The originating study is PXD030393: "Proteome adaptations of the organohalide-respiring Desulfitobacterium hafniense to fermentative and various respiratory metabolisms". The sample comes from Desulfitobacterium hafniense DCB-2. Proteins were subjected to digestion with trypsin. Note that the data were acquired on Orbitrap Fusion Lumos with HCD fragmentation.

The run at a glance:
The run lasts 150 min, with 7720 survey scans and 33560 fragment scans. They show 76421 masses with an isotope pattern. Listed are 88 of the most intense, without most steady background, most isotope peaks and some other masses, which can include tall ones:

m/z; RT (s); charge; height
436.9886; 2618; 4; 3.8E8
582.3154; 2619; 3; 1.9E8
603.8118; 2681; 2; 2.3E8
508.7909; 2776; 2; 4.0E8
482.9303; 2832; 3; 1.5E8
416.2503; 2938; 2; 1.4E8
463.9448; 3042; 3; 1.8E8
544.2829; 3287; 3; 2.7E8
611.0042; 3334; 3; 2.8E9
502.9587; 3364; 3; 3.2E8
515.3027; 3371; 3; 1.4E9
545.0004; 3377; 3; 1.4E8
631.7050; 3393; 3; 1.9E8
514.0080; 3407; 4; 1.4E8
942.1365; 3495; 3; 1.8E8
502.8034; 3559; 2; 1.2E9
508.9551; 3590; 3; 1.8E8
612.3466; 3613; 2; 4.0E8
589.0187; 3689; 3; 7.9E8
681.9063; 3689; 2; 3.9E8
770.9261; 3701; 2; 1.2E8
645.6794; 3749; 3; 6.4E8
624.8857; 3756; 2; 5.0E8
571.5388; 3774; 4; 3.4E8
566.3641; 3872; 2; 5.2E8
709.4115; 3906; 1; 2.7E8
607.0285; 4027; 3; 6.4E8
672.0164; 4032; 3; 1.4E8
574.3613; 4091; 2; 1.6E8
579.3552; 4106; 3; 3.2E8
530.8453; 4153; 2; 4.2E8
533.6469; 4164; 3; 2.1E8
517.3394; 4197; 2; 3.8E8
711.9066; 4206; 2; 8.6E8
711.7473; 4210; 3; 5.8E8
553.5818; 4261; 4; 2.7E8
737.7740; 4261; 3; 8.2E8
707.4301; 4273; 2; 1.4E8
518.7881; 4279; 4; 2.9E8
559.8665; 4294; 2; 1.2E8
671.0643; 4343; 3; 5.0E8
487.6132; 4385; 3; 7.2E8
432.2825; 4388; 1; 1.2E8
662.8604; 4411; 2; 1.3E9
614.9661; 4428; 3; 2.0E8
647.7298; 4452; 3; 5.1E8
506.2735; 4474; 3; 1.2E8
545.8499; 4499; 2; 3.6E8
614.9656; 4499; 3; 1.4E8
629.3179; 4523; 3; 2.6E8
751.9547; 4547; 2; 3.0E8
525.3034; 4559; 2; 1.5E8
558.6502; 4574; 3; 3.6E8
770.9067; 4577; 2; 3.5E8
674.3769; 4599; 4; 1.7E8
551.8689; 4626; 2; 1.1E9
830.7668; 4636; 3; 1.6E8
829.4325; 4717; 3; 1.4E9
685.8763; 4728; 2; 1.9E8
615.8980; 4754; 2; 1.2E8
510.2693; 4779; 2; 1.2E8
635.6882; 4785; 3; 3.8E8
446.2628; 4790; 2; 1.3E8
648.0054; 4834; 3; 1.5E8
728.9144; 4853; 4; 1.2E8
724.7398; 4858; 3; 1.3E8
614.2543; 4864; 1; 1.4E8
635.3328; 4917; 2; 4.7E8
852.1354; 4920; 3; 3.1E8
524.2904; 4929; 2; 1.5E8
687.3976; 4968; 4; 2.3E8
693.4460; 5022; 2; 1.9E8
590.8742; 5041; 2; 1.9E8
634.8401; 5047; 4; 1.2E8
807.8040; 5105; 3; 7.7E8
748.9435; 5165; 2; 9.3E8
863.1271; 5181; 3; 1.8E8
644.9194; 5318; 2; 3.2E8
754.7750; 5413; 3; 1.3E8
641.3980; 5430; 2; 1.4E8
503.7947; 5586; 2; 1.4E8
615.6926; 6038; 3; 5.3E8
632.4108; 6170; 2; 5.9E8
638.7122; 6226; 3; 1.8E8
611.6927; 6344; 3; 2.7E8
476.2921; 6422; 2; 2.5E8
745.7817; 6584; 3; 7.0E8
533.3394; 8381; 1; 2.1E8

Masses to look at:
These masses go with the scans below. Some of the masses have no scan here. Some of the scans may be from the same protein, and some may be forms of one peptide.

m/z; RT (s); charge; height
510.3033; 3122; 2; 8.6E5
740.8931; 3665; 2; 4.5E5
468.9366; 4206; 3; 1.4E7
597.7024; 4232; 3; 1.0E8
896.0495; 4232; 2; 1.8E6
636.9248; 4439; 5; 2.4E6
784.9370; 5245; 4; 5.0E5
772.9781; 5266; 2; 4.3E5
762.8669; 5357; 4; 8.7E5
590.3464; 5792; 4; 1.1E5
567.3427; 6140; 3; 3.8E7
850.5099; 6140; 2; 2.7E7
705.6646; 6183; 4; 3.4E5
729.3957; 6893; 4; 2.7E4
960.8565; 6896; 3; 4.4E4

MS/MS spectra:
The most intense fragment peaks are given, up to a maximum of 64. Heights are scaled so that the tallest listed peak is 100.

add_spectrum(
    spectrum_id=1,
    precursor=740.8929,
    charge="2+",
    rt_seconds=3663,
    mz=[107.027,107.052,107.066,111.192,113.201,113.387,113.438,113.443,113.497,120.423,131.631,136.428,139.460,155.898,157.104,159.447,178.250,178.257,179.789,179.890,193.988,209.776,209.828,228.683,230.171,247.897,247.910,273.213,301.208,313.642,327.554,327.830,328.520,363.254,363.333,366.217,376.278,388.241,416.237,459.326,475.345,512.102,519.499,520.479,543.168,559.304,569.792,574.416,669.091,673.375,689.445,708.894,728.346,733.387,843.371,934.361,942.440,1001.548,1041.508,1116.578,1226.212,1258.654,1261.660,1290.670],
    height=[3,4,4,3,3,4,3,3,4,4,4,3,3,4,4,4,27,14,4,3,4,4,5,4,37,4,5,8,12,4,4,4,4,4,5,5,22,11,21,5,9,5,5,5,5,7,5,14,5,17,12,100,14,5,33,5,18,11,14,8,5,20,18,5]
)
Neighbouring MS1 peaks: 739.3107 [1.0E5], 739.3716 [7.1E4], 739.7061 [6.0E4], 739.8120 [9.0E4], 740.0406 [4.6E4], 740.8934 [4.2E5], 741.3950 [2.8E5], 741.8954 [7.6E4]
Proposed sequence: [+229.1629]-ADM[+15.9949]NDDVVK[+229.1629]
Match confidence: 0.99
Next best: n/a
Source protein: Putative cell wall binding repeat 2-containing protein (Dhaf_4483, B8FWI6)
Assignments:
whole tag	230.171
a1	273.213
b1	301.208
y1	376.278
a2	388.241
b2	416.237
y2	475.345
y3	574.416
y4	689.445
parent-CH4SO²⁺	708.894
b5-CH4SO	728.346
b6-CH4SO	843.371
b7-CH4SO	942.440
y7-CH4SO	1001.548
b8-CH4SO	1041.508
y8-CH4SO	1116.578

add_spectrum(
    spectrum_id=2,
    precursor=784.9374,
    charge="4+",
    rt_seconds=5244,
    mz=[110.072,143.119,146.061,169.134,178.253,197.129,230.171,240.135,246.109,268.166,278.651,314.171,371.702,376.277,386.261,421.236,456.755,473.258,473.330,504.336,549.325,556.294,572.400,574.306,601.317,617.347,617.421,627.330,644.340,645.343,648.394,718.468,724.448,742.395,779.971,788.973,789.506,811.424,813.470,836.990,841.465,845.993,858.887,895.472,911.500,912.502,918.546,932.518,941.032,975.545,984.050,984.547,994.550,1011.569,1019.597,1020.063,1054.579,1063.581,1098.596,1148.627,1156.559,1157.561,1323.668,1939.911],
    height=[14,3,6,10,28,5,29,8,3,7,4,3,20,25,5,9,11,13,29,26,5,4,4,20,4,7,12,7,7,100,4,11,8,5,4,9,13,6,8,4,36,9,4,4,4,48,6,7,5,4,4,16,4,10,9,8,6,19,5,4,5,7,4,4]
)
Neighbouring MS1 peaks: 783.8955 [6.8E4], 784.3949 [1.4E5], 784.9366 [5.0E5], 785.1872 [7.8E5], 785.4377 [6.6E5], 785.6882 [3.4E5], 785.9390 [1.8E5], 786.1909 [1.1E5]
Proposed sequence: [+229.1629]-QDTAPVAVSASW[+3.9949]NEAK[+229.1629]TEATLQK[+229.1629]
Match confidence: 0.90
Next best: n/a
Source protein: Putative cell wall binding repeat 2-containing protein (Dhaf_4483, B8FWI6)
Assignments:
internal-PV-CO	169.134
internal-PV	197.129
whole tag	230.171
internal-SAS	246.109
internal-APV	268.166
y1	376.277
b2	473.258
y2	504.336
b3-H2O	556.294
b3	574.306
a4	617.347
y3	617.421
b4-H2O	627.330
b4	645.343
y4	718.468
y9²⁺	724.448
b5	742.395
y10-H2O²⁺	779.971
y10²⁺	788.973
y5	789.506
a6	813.470
y11-H2O²⁺	836.990
b6	841.465
y11²⁺	845.993
b7-NH3	895.472
b7	912.502
y6	918.546
y12-NH3²⁺	932.518
y12²⁺	941.032
y13-H2O²⁺	975.545
y13²⁺	984.547
b8-NH3	994.550
b8	1011.569
y7	1019.597
y14²⁺	1020.063
y15-H2O²⁺	1054.579
y15²⁺	1063.581
b9	1098.596
y17²⁺	1148.627

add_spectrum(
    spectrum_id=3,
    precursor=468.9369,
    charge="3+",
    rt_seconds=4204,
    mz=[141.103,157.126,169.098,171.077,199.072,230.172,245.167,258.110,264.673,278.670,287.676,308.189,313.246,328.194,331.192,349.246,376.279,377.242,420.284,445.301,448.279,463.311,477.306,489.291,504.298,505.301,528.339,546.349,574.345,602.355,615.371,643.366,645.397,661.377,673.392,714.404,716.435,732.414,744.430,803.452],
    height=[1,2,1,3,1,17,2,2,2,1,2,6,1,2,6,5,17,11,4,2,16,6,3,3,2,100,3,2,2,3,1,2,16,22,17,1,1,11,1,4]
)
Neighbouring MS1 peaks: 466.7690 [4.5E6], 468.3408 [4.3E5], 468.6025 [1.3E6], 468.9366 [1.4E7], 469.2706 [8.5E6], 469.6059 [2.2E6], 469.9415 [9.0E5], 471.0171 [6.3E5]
Proposed sequence: [+229.1629]-FAGPAADT[-18.0106]SK[+229.1629]
Match confidence: 0.85
Next best: n/a
Source protein: Putative cell wall binding repeat 2-containing protein (Dhaf_4483, B8FWI6)
Assignments:
internal-PA-CO	141.103
internal-PA	169.098
internal-T[-18.0106]S	171.077
internal-DT[-18.0106]	199.072
whole tag	230.172
internal-AAD	258.110
y3-H2O²⁺	264.673
y4²⁺	331.192
a1	349.246
y1	376.279
b1	377.242
a2	420.284
y2-H2O	445.301
b2	448.279
y2	463.311
a3	477.306
b3	505.301
y3-H2O	528.339
y3	546.349
b4	602.355
y4-H2O	643.366
a5	645.397
y4	661.377
b5	673.392
y5-H2O	714.404
a6	716.435
y5	732.414
b6	744.430
y6	803.452

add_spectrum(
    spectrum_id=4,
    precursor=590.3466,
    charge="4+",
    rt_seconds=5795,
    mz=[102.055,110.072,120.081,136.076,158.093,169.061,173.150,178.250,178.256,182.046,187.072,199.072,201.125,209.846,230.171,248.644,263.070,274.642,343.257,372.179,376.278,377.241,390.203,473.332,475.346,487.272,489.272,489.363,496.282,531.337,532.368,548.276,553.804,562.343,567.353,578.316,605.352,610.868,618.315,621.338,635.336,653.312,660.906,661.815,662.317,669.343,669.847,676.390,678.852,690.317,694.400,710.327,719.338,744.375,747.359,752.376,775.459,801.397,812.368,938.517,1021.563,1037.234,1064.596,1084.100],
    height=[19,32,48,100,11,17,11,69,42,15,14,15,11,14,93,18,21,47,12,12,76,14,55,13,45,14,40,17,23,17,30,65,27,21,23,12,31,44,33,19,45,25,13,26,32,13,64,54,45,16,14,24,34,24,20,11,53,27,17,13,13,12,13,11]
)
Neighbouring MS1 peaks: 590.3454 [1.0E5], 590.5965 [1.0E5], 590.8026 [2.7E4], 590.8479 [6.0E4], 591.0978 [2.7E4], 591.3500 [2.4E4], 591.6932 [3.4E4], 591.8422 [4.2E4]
Proposed sequence: [+229.1629]-FVEAVYTVSVK[+229.1629]DGEK[+229.1629]
Match confidence: 0.98
Next best: n/a
Source protein: Putative cell wall binding repeat 2-containing protein (Dhaf_4483, B8FWI6)
Assignments:
immonium E	102.055
immonium F	120.081
immonium Y	136.076
whole tag	230.171
y1	376.278
b1	377.241
y3	562.343
y6²⁺	567.353
b3	605.352
y7²⁺	610.868
b4	676.390
b5	775.459
b6	938.517
b7-H2O	1021.563

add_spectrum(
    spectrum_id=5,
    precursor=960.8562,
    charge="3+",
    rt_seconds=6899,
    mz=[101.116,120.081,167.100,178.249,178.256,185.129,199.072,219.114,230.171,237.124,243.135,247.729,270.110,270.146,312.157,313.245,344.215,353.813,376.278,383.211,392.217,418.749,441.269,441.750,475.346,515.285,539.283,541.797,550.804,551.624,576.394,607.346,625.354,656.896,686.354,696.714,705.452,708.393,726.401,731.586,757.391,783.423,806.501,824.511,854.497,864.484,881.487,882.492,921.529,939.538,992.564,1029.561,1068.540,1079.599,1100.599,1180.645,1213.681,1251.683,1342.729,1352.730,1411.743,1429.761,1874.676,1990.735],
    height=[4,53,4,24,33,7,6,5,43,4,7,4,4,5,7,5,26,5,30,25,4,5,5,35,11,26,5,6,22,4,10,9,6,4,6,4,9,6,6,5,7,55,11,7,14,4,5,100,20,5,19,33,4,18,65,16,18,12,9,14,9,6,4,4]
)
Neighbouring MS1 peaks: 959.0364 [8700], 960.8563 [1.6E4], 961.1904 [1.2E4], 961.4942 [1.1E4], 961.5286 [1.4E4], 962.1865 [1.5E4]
Proposed sequence: unassigned

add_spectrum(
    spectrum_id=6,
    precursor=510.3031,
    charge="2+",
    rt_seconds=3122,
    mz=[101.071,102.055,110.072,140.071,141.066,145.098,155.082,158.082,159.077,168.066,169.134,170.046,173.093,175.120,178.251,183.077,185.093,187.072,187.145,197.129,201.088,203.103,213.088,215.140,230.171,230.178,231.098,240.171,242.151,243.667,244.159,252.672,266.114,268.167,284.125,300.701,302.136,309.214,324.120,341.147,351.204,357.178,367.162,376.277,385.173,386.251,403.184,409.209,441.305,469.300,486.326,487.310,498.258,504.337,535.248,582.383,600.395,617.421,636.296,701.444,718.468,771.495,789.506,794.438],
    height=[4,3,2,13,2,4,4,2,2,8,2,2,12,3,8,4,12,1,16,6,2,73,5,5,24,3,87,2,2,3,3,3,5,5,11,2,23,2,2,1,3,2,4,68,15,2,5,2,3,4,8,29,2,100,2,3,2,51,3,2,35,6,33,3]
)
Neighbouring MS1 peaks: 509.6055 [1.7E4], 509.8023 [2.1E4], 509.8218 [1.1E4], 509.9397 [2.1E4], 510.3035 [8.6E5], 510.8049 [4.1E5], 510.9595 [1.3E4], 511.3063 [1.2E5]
Compared with scan 2, this peptide measures about 2117.13 Da lighter. The peaks in common include that scan's y1, y2, y3, y4 and y5.
Proposed sequence: TEATLQK[+229.1629]
Match confidence: 0.99
Next best: n/a
Source protein: Putative cell wall binding repeat 2-containing protein (Dhaf_4483, B8FWI6)
Assignments:
immonium Q	101.071
immonium E	102.055
internal-AT-CO	145.098
internal-AT-H2O	155.082
internal-AT	173.093
internal-EA-H2O	183.077
internal-TL-CO	187.145
internal-TL-H2O	197.129
internal-EA	201.088
a2	203.103
b2-H2O	213.088
internal-TL	215.140
whole tag	230.171
b2	231.098
internal-LQ	242.151
b3-H2O	284.125
b3	302.136
y1	376.277
b4-H2O	385.173
y5-H2O²⁺	386.251
b4	403.184
y2-H2O	486.326
y2-NH3	487.310
b5-H2O	498.258
y2	504.337
y3-NH3	600.395
y3	617.421
y4-NH3	701.444
y4	718.468
y5-H2O	771.495
y5	789.506

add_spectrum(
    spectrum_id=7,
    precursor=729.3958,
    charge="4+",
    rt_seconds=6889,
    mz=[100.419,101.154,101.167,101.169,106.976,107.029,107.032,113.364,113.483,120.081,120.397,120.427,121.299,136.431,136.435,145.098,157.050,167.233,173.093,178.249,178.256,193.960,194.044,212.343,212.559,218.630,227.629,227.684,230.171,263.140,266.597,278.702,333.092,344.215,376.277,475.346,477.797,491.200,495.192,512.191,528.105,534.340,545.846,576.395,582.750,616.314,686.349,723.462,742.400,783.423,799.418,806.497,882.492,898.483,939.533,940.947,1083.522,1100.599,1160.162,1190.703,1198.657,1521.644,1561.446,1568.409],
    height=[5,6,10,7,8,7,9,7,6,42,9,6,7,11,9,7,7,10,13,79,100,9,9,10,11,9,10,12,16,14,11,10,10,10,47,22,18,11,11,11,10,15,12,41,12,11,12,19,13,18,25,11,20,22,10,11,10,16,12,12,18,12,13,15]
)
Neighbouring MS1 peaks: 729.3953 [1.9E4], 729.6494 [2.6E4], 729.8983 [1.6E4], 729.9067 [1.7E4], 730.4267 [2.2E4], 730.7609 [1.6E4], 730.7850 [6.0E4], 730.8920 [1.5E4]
Proposed sequence: [+229.1629]-NPP[+15.9949]STGVFALESVTATSADTFTVK[+229.1629]
Match confidence: 0.15
Next best: [+229.1629]-NP[+15.9949]PSTGVFALESVTATSADTFTVK[+229.1629] (confidence 0.15)
Positional isomers that this scan does not fully resolve.
Source protein: Putative cell wall binding repeat 2-containing protein (Dhaf_4483, B8FWI6), if the peptide is right
Assignments for the first candidate:
immonium F	120.081
whole tag	230.171
b1	344.215
y1	376.277
y2	475.346
y3	576.395
y4	723.462
b5	742.400
b6	799.418
y5-H2O	806.497
b7	898.483
y6	939.533
y9	1198.657

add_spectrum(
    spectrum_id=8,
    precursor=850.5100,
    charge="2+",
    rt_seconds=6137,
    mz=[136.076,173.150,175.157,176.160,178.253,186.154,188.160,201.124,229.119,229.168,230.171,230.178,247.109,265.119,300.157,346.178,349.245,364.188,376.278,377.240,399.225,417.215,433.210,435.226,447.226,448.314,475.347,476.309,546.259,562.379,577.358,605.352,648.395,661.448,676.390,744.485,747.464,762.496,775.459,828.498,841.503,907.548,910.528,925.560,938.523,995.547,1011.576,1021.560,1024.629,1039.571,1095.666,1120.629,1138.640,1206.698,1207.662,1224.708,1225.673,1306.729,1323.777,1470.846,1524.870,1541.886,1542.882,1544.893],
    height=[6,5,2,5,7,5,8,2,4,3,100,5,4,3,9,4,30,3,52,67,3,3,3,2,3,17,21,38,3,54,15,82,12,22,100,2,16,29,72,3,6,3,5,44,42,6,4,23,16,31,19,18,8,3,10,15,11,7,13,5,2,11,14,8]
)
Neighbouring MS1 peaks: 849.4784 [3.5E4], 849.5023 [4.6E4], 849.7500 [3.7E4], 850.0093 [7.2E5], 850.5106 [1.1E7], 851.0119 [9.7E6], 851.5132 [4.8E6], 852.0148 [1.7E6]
Relative to scan 4, the neutral mass is about 658.35 Da lighter. The peaks in common include that scan's b1, b3, b4, b5, b6 and y1.
Proposed sequence: [+229.1629]-FVEAVYTVSVK[+229.1629]
Match confidence: 0.99
Next best: n/a
Source protein: Putative cell wall binding repeat 2-containing protein (Dhaf_4483, B8FWI6)
Assignments:
immonium Y	136.076
internal-TV	201.124
internal-VE	229.119
whole tag	230.171
internal-YT-H2O	247.109
internal-YT	265.119
internal-VEA	300.157
internal-VYT-H2O	346.178
a1	349.245
internal-VYT	364.188
y1	376.278
b1	377.240
internal-VEAV	399.225
internal-AVYT	435.226
a2	448.314
y2	475.347
b2	476.309
y3	562.379
a3	577.358
b3	605.352
a4	648.395
y4	661.448
b4	676.390
y5-H2O	744.485
a5	747.464
y5	762.496
b5	775.459
parent-H2O²⁺	841.503
y6-H2O	907.548
a6	910.528
y6	925.560
b6	938.523
a7	1011.576
b7-H2O	1021.560
y7	1024.629
b7	1039.571
y8	1095.666
b8-H2O	1120.629
b8	1138.640
y9-H2O	1206.698
b9-H2O	1207.662
y9	1224.708
b9	1225.673
b10-H2O	1306.729
y10	1323.777

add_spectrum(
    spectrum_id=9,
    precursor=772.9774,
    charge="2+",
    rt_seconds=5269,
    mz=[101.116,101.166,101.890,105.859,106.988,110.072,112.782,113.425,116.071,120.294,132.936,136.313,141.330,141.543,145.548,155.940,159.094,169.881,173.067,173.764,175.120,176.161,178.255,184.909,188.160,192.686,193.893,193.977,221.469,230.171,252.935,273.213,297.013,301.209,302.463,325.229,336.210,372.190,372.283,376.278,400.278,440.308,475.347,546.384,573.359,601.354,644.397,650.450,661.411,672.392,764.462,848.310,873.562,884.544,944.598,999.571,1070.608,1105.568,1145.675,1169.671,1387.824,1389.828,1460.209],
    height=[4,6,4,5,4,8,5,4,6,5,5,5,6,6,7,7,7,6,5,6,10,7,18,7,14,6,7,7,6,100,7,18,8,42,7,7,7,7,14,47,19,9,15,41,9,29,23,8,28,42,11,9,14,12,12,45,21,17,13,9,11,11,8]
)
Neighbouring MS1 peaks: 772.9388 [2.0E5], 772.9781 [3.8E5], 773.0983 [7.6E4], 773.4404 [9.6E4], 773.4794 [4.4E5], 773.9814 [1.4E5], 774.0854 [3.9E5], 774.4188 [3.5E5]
Proposed sequence: [+229.1629]-AVSNAVIDAVK[+229.1629]
Match confidence: 0.99
Next best: n/a
Source protein: Putative cell wall binding repeat 2-containing protein (Dhaf_4483, B8FWI6)
Assignments:
whole tag	230.171
a1	273.213
b1	301.209
internal-VSNA	372.190
a2	372.283
y1	376.278
b2	400.278
y2	475.347
y3	546.384
a4	573.359
b4	601.354
a5	644.397
y4	661.411
b5	672.392
parent-NH3²⁺	764.462
y6	873.562
b7	884.544
y7	944.598
b8	999.571
b9	1070.608
y9	1145.675
b10	1169.671

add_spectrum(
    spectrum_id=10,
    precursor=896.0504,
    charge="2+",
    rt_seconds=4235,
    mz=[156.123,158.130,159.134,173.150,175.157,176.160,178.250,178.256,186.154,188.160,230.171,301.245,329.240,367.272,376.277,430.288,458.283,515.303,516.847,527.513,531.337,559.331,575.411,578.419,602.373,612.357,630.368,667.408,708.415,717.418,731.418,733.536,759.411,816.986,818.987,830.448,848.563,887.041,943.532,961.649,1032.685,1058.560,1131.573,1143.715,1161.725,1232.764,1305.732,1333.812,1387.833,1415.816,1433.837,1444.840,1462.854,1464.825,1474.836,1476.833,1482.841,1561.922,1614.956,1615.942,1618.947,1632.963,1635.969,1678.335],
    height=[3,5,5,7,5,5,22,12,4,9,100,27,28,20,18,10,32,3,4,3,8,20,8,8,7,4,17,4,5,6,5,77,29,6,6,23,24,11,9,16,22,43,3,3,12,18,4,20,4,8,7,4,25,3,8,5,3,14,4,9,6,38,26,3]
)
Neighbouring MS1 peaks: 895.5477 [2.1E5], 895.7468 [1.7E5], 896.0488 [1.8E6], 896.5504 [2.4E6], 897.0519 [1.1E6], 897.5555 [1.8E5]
Proposed sequence: [+229.1629]-VETAEAIN[+0.9840]K[+229.1629]K[+229.1629]
Match confidence: 0.99
Next best: n/a
Source protein: Putative cell wall binding repeat 2-containing protein (Dhaf_4483, B8FWI6)
Assignments:
whole tag	230.171
a1	301.245
b1	329.240
y1	376.277
a2	430.288
b2	458.283
y5²⁺	516.847
a3	531.337
b3	559.331
a4	602.373
b4-H2O	612.357
b4	630.368
y8²⁺	667.408
b9²⁺	708.415
a5	731.418
y2	733.536
b5	759.411
b6	830.448
y3	848.563
parent-H2O²⁺	887.041
b7	943.532
y4	961.649
y5	1032.685
b8	1058.560
y6-H2O	1143.715
y6	1161.725
y7	1232.764
y8	1333.812
b9	1415.816
y9-H2O	1444.840
y9	1462.854

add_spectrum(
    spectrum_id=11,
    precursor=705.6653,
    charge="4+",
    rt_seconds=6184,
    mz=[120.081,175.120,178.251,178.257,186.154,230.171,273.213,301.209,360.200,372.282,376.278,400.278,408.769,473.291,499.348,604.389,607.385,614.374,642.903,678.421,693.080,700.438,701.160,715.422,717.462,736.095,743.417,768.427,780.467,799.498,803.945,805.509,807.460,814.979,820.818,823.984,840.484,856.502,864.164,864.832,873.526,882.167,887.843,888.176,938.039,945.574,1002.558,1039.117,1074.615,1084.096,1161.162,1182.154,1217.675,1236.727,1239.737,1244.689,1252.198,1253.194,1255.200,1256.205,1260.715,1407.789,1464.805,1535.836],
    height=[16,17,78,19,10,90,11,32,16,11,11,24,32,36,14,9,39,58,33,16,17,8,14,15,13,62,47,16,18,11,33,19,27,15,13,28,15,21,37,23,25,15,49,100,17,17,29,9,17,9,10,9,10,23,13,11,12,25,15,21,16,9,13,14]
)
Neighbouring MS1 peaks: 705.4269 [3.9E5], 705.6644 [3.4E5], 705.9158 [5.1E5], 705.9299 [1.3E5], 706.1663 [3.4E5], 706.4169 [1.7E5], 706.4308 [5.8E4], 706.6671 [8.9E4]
Proposed sequence: [+229.1629]-AVVDELK[+229.1629]AAGFSVEEVK[+229.1629]GAGR
Match confidence: 0.99
Next best: n/a
Source protein: Putative cell wall binding repeat 2-containing protein (Dhaf_4483, B8FWI6)
Assignments:
immonium F	120.081
y1	175.120
whole tag	230.171
a1	273.213
b1	301.209
y4	360.200
a2	372.282
b2	400.278
y6²⁺	408.769
y7²⁺	473.291
b3	499.348
b7²⁺	607.385
b4	614.374
b8²⁺	642.903
b9²⁺	678.421
y16³⁺	693.080
y5-NH3	700.438
parent-H2O⁴⁺	701.160
a5	715.422
y5	717.462
y17³⁺	736.095
b5	743.417
y13²⁺	768.427
b11²⁺	780.467
y6-NH3	799.498
y14²⁺	803.945
y19³⁺	807.460
b12-H2O²⁺	814.979
b17³⁺	820.818
b12²⁺	823.984
y20³⁺	840.484
b6	856.502
b13²⁺	873.526
b14²⁺	938.039
y7	945.574
b15²⁺	1002.558
y16²⁺	1039.117
y8	1074.615
y18²⁺	1161.162
y10	1260.715
y11	1407.789
y12	1464.805
y13	1535.836

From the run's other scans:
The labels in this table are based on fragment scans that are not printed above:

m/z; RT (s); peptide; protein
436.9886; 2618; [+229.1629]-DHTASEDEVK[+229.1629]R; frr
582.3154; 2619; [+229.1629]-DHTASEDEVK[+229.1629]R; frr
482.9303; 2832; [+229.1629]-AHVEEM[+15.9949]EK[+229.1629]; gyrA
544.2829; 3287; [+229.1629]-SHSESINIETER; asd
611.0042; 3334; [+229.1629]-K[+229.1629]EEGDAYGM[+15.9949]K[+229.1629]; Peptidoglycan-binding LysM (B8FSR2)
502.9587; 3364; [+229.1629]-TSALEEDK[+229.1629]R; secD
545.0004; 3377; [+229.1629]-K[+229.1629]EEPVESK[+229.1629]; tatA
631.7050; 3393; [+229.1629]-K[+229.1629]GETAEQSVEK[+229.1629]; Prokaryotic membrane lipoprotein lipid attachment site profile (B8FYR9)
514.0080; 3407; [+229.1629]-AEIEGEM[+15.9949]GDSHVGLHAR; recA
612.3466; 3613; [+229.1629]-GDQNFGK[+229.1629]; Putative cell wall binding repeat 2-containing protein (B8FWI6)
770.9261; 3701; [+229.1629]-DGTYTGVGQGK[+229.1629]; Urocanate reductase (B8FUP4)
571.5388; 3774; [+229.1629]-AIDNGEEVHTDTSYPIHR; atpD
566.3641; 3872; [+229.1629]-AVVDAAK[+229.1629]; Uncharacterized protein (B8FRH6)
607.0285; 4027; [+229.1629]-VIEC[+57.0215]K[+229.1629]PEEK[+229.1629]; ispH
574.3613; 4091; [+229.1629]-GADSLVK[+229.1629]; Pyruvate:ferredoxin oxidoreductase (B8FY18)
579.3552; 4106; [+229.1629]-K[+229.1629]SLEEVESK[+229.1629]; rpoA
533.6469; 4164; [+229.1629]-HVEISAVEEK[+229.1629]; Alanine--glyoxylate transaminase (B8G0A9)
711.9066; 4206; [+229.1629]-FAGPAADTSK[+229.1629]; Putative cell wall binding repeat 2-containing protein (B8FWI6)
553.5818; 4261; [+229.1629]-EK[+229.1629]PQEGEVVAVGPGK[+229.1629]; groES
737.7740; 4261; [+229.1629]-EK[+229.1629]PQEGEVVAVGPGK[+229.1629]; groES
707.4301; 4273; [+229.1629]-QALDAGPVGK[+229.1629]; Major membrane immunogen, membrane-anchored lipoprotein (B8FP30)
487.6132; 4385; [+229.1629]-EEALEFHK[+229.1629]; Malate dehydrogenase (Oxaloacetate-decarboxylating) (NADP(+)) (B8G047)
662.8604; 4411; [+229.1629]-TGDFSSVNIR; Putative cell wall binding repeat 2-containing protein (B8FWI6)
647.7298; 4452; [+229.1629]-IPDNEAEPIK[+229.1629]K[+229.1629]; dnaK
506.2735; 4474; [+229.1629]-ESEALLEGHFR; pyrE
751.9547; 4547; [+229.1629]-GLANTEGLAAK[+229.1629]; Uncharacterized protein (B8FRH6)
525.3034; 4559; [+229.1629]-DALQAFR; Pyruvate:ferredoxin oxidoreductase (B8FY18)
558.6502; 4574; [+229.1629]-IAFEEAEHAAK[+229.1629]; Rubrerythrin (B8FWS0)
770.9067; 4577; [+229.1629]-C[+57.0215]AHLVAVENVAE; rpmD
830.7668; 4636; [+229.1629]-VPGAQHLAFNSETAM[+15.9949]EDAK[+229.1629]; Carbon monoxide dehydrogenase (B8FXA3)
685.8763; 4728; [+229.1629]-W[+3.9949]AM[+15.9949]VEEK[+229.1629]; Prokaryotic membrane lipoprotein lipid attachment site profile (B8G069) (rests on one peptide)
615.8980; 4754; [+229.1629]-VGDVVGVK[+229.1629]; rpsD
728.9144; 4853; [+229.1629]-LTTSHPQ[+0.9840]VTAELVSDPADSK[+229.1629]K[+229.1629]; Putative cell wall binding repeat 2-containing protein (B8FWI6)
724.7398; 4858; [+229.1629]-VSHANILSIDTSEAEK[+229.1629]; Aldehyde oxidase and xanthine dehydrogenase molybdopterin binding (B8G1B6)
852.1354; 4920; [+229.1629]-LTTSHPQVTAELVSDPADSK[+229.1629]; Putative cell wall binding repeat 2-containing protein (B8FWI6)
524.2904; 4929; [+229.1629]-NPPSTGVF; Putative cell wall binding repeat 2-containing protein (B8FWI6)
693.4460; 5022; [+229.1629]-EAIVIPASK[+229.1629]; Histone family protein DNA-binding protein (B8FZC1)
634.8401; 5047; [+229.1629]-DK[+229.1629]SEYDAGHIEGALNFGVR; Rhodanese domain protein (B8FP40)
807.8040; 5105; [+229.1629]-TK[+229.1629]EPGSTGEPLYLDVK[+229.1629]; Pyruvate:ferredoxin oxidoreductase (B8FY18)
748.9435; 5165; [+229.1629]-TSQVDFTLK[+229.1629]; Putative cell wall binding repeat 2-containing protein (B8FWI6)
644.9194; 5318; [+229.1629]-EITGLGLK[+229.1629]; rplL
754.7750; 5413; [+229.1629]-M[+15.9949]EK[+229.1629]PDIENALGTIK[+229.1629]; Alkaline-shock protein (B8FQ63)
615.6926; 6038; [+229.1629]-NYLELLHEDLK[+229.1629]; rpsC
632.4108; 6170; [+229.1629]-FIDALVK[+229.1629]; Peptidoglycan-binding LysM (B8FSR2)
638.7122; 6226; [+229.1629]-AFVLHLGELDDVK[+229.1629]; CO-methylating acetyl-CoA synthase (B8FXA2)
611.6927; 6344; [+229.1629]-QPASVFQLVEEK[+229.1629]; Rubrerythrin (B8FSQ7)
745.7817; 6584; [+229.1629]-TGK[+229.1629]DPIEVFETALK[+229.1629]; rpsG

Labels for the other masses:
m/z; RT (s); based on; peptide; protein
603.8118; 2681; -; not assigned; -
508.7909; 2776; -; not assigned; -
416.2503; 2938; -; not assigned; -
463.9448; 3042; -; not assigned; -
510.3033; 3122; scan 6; TEATLQK[+229.1629]; Putative cell wall binding repeat 2-containing protein (B8FWI6)
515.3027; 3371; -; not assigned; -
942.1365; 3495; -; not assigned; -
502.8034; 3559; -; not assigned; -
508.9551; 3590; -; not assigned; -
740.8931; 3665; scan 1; [+229.1629]-ADM[+15.9949]NDDVVK[+229.1629]; Putative cell wall binding repeat 2-containing protein (B8FWI6)
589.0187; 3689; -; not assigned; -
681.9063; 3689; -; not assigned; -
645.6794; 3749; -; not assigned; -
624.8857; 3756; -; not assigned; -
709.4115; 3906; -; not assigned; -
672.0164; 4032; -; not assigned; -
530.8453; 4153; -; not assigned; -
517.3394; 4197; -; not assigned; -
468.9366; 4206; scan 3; [+229.1629]-FAGPAADT[-18.0106]SK[+229.1629]; Putative cell wall binding repeat 2-containing protein (B8FWI6)
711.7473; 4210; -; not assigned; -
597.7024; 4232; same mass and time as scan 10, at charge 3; [+229.1629]-VETAEAIN[+0.9840]K[+229.1629]K[+229.1629]; Putative cell wall binding repeat 2-containing protein (B8FWI6)
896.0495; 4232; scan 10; [+229.1629]-VETAEAIN[+0.9840]K[+229.1629]K[+229.1629]; Putative cell wall binding repeat 2-containing protein (B8FWI6)
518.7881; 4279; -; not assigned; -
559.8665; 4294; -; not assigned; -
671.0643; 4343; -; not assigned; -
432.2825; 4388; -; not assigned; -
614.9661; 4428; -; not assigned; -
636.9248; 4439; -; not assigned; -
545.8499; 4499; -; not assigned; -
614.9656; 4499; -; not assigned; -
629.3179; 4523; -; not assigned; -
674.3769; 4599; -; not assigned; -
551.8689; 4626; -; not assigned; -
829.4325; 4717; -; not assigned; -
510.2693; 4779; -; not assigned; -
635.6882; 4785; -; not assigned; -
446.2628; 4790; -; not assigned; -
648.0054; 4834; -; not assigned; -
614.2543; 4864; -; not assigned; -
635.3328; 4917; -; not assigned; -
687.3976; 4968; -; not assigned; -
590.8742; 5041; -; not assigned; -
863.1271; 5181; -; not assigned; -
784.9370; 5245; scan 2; [+229.1629]-QDTAPVAVSASW[+3.9949]NEAK[+229.1629]TEATLQK[+229.1629]; Putative cell wall binding repeat 2-containing protein (B8FWI6)
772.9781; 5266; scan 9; [+229.1629]-AVSNAVIDAVK[+229.1629]; Putative cell wall binding repeat 2-containing protein (B8FWI6)
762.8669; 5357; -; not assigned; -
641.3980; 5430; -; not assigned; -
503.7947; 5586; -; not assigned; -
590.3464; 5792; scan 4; [+229.1629]-FVEAVYTVSVK[+229.1629]DGEK[+229.1629]; Putative cell wall binding repeat 2-containing protein (B8FWI6)
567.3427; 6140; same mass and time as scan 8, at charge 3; [+229.1629]-FVEAVYTVSVK[+229.1629]; Putative cell wall binding repeat 2-containing protein (B8FWI6)
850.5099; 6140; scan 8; [+229.1629]-FVEAVYTVSVK[+229.1629]; Putative cell wall binding repeat 2-containing protein (B8FWI6)
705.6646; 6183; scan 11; [+229.1629]-AVVDELK[+229.1629]AAGFSVEEVK[+229.1629]GAGR; Putative cell wall binding repeat 2-containing protein (B8FWI6)
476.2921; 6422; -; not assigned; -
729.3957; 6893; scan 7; [+229.1629]-NPP[+15.9949]STGVFALESVTATSADTFTVK[+229.1629] (only a guess); Putative cell wall binding repeat 2-containing protein (B8FWI6), if the peptide is right
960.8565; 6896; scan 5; not assigned; -
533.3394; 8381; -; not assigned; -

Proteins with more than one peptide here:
- Scans 1, 2, 3, 4, 6, 8, 9, 10 and 11: 9 peptides of Putative cell wall binding repeat 2-containing protein (Dhaf_4483, B8FWI6). These scans cover residues 90-98, 118-148, 292-302, 327-336, 343-365 and 369-383 of its 1135 residues. Scan 7 may belong here too.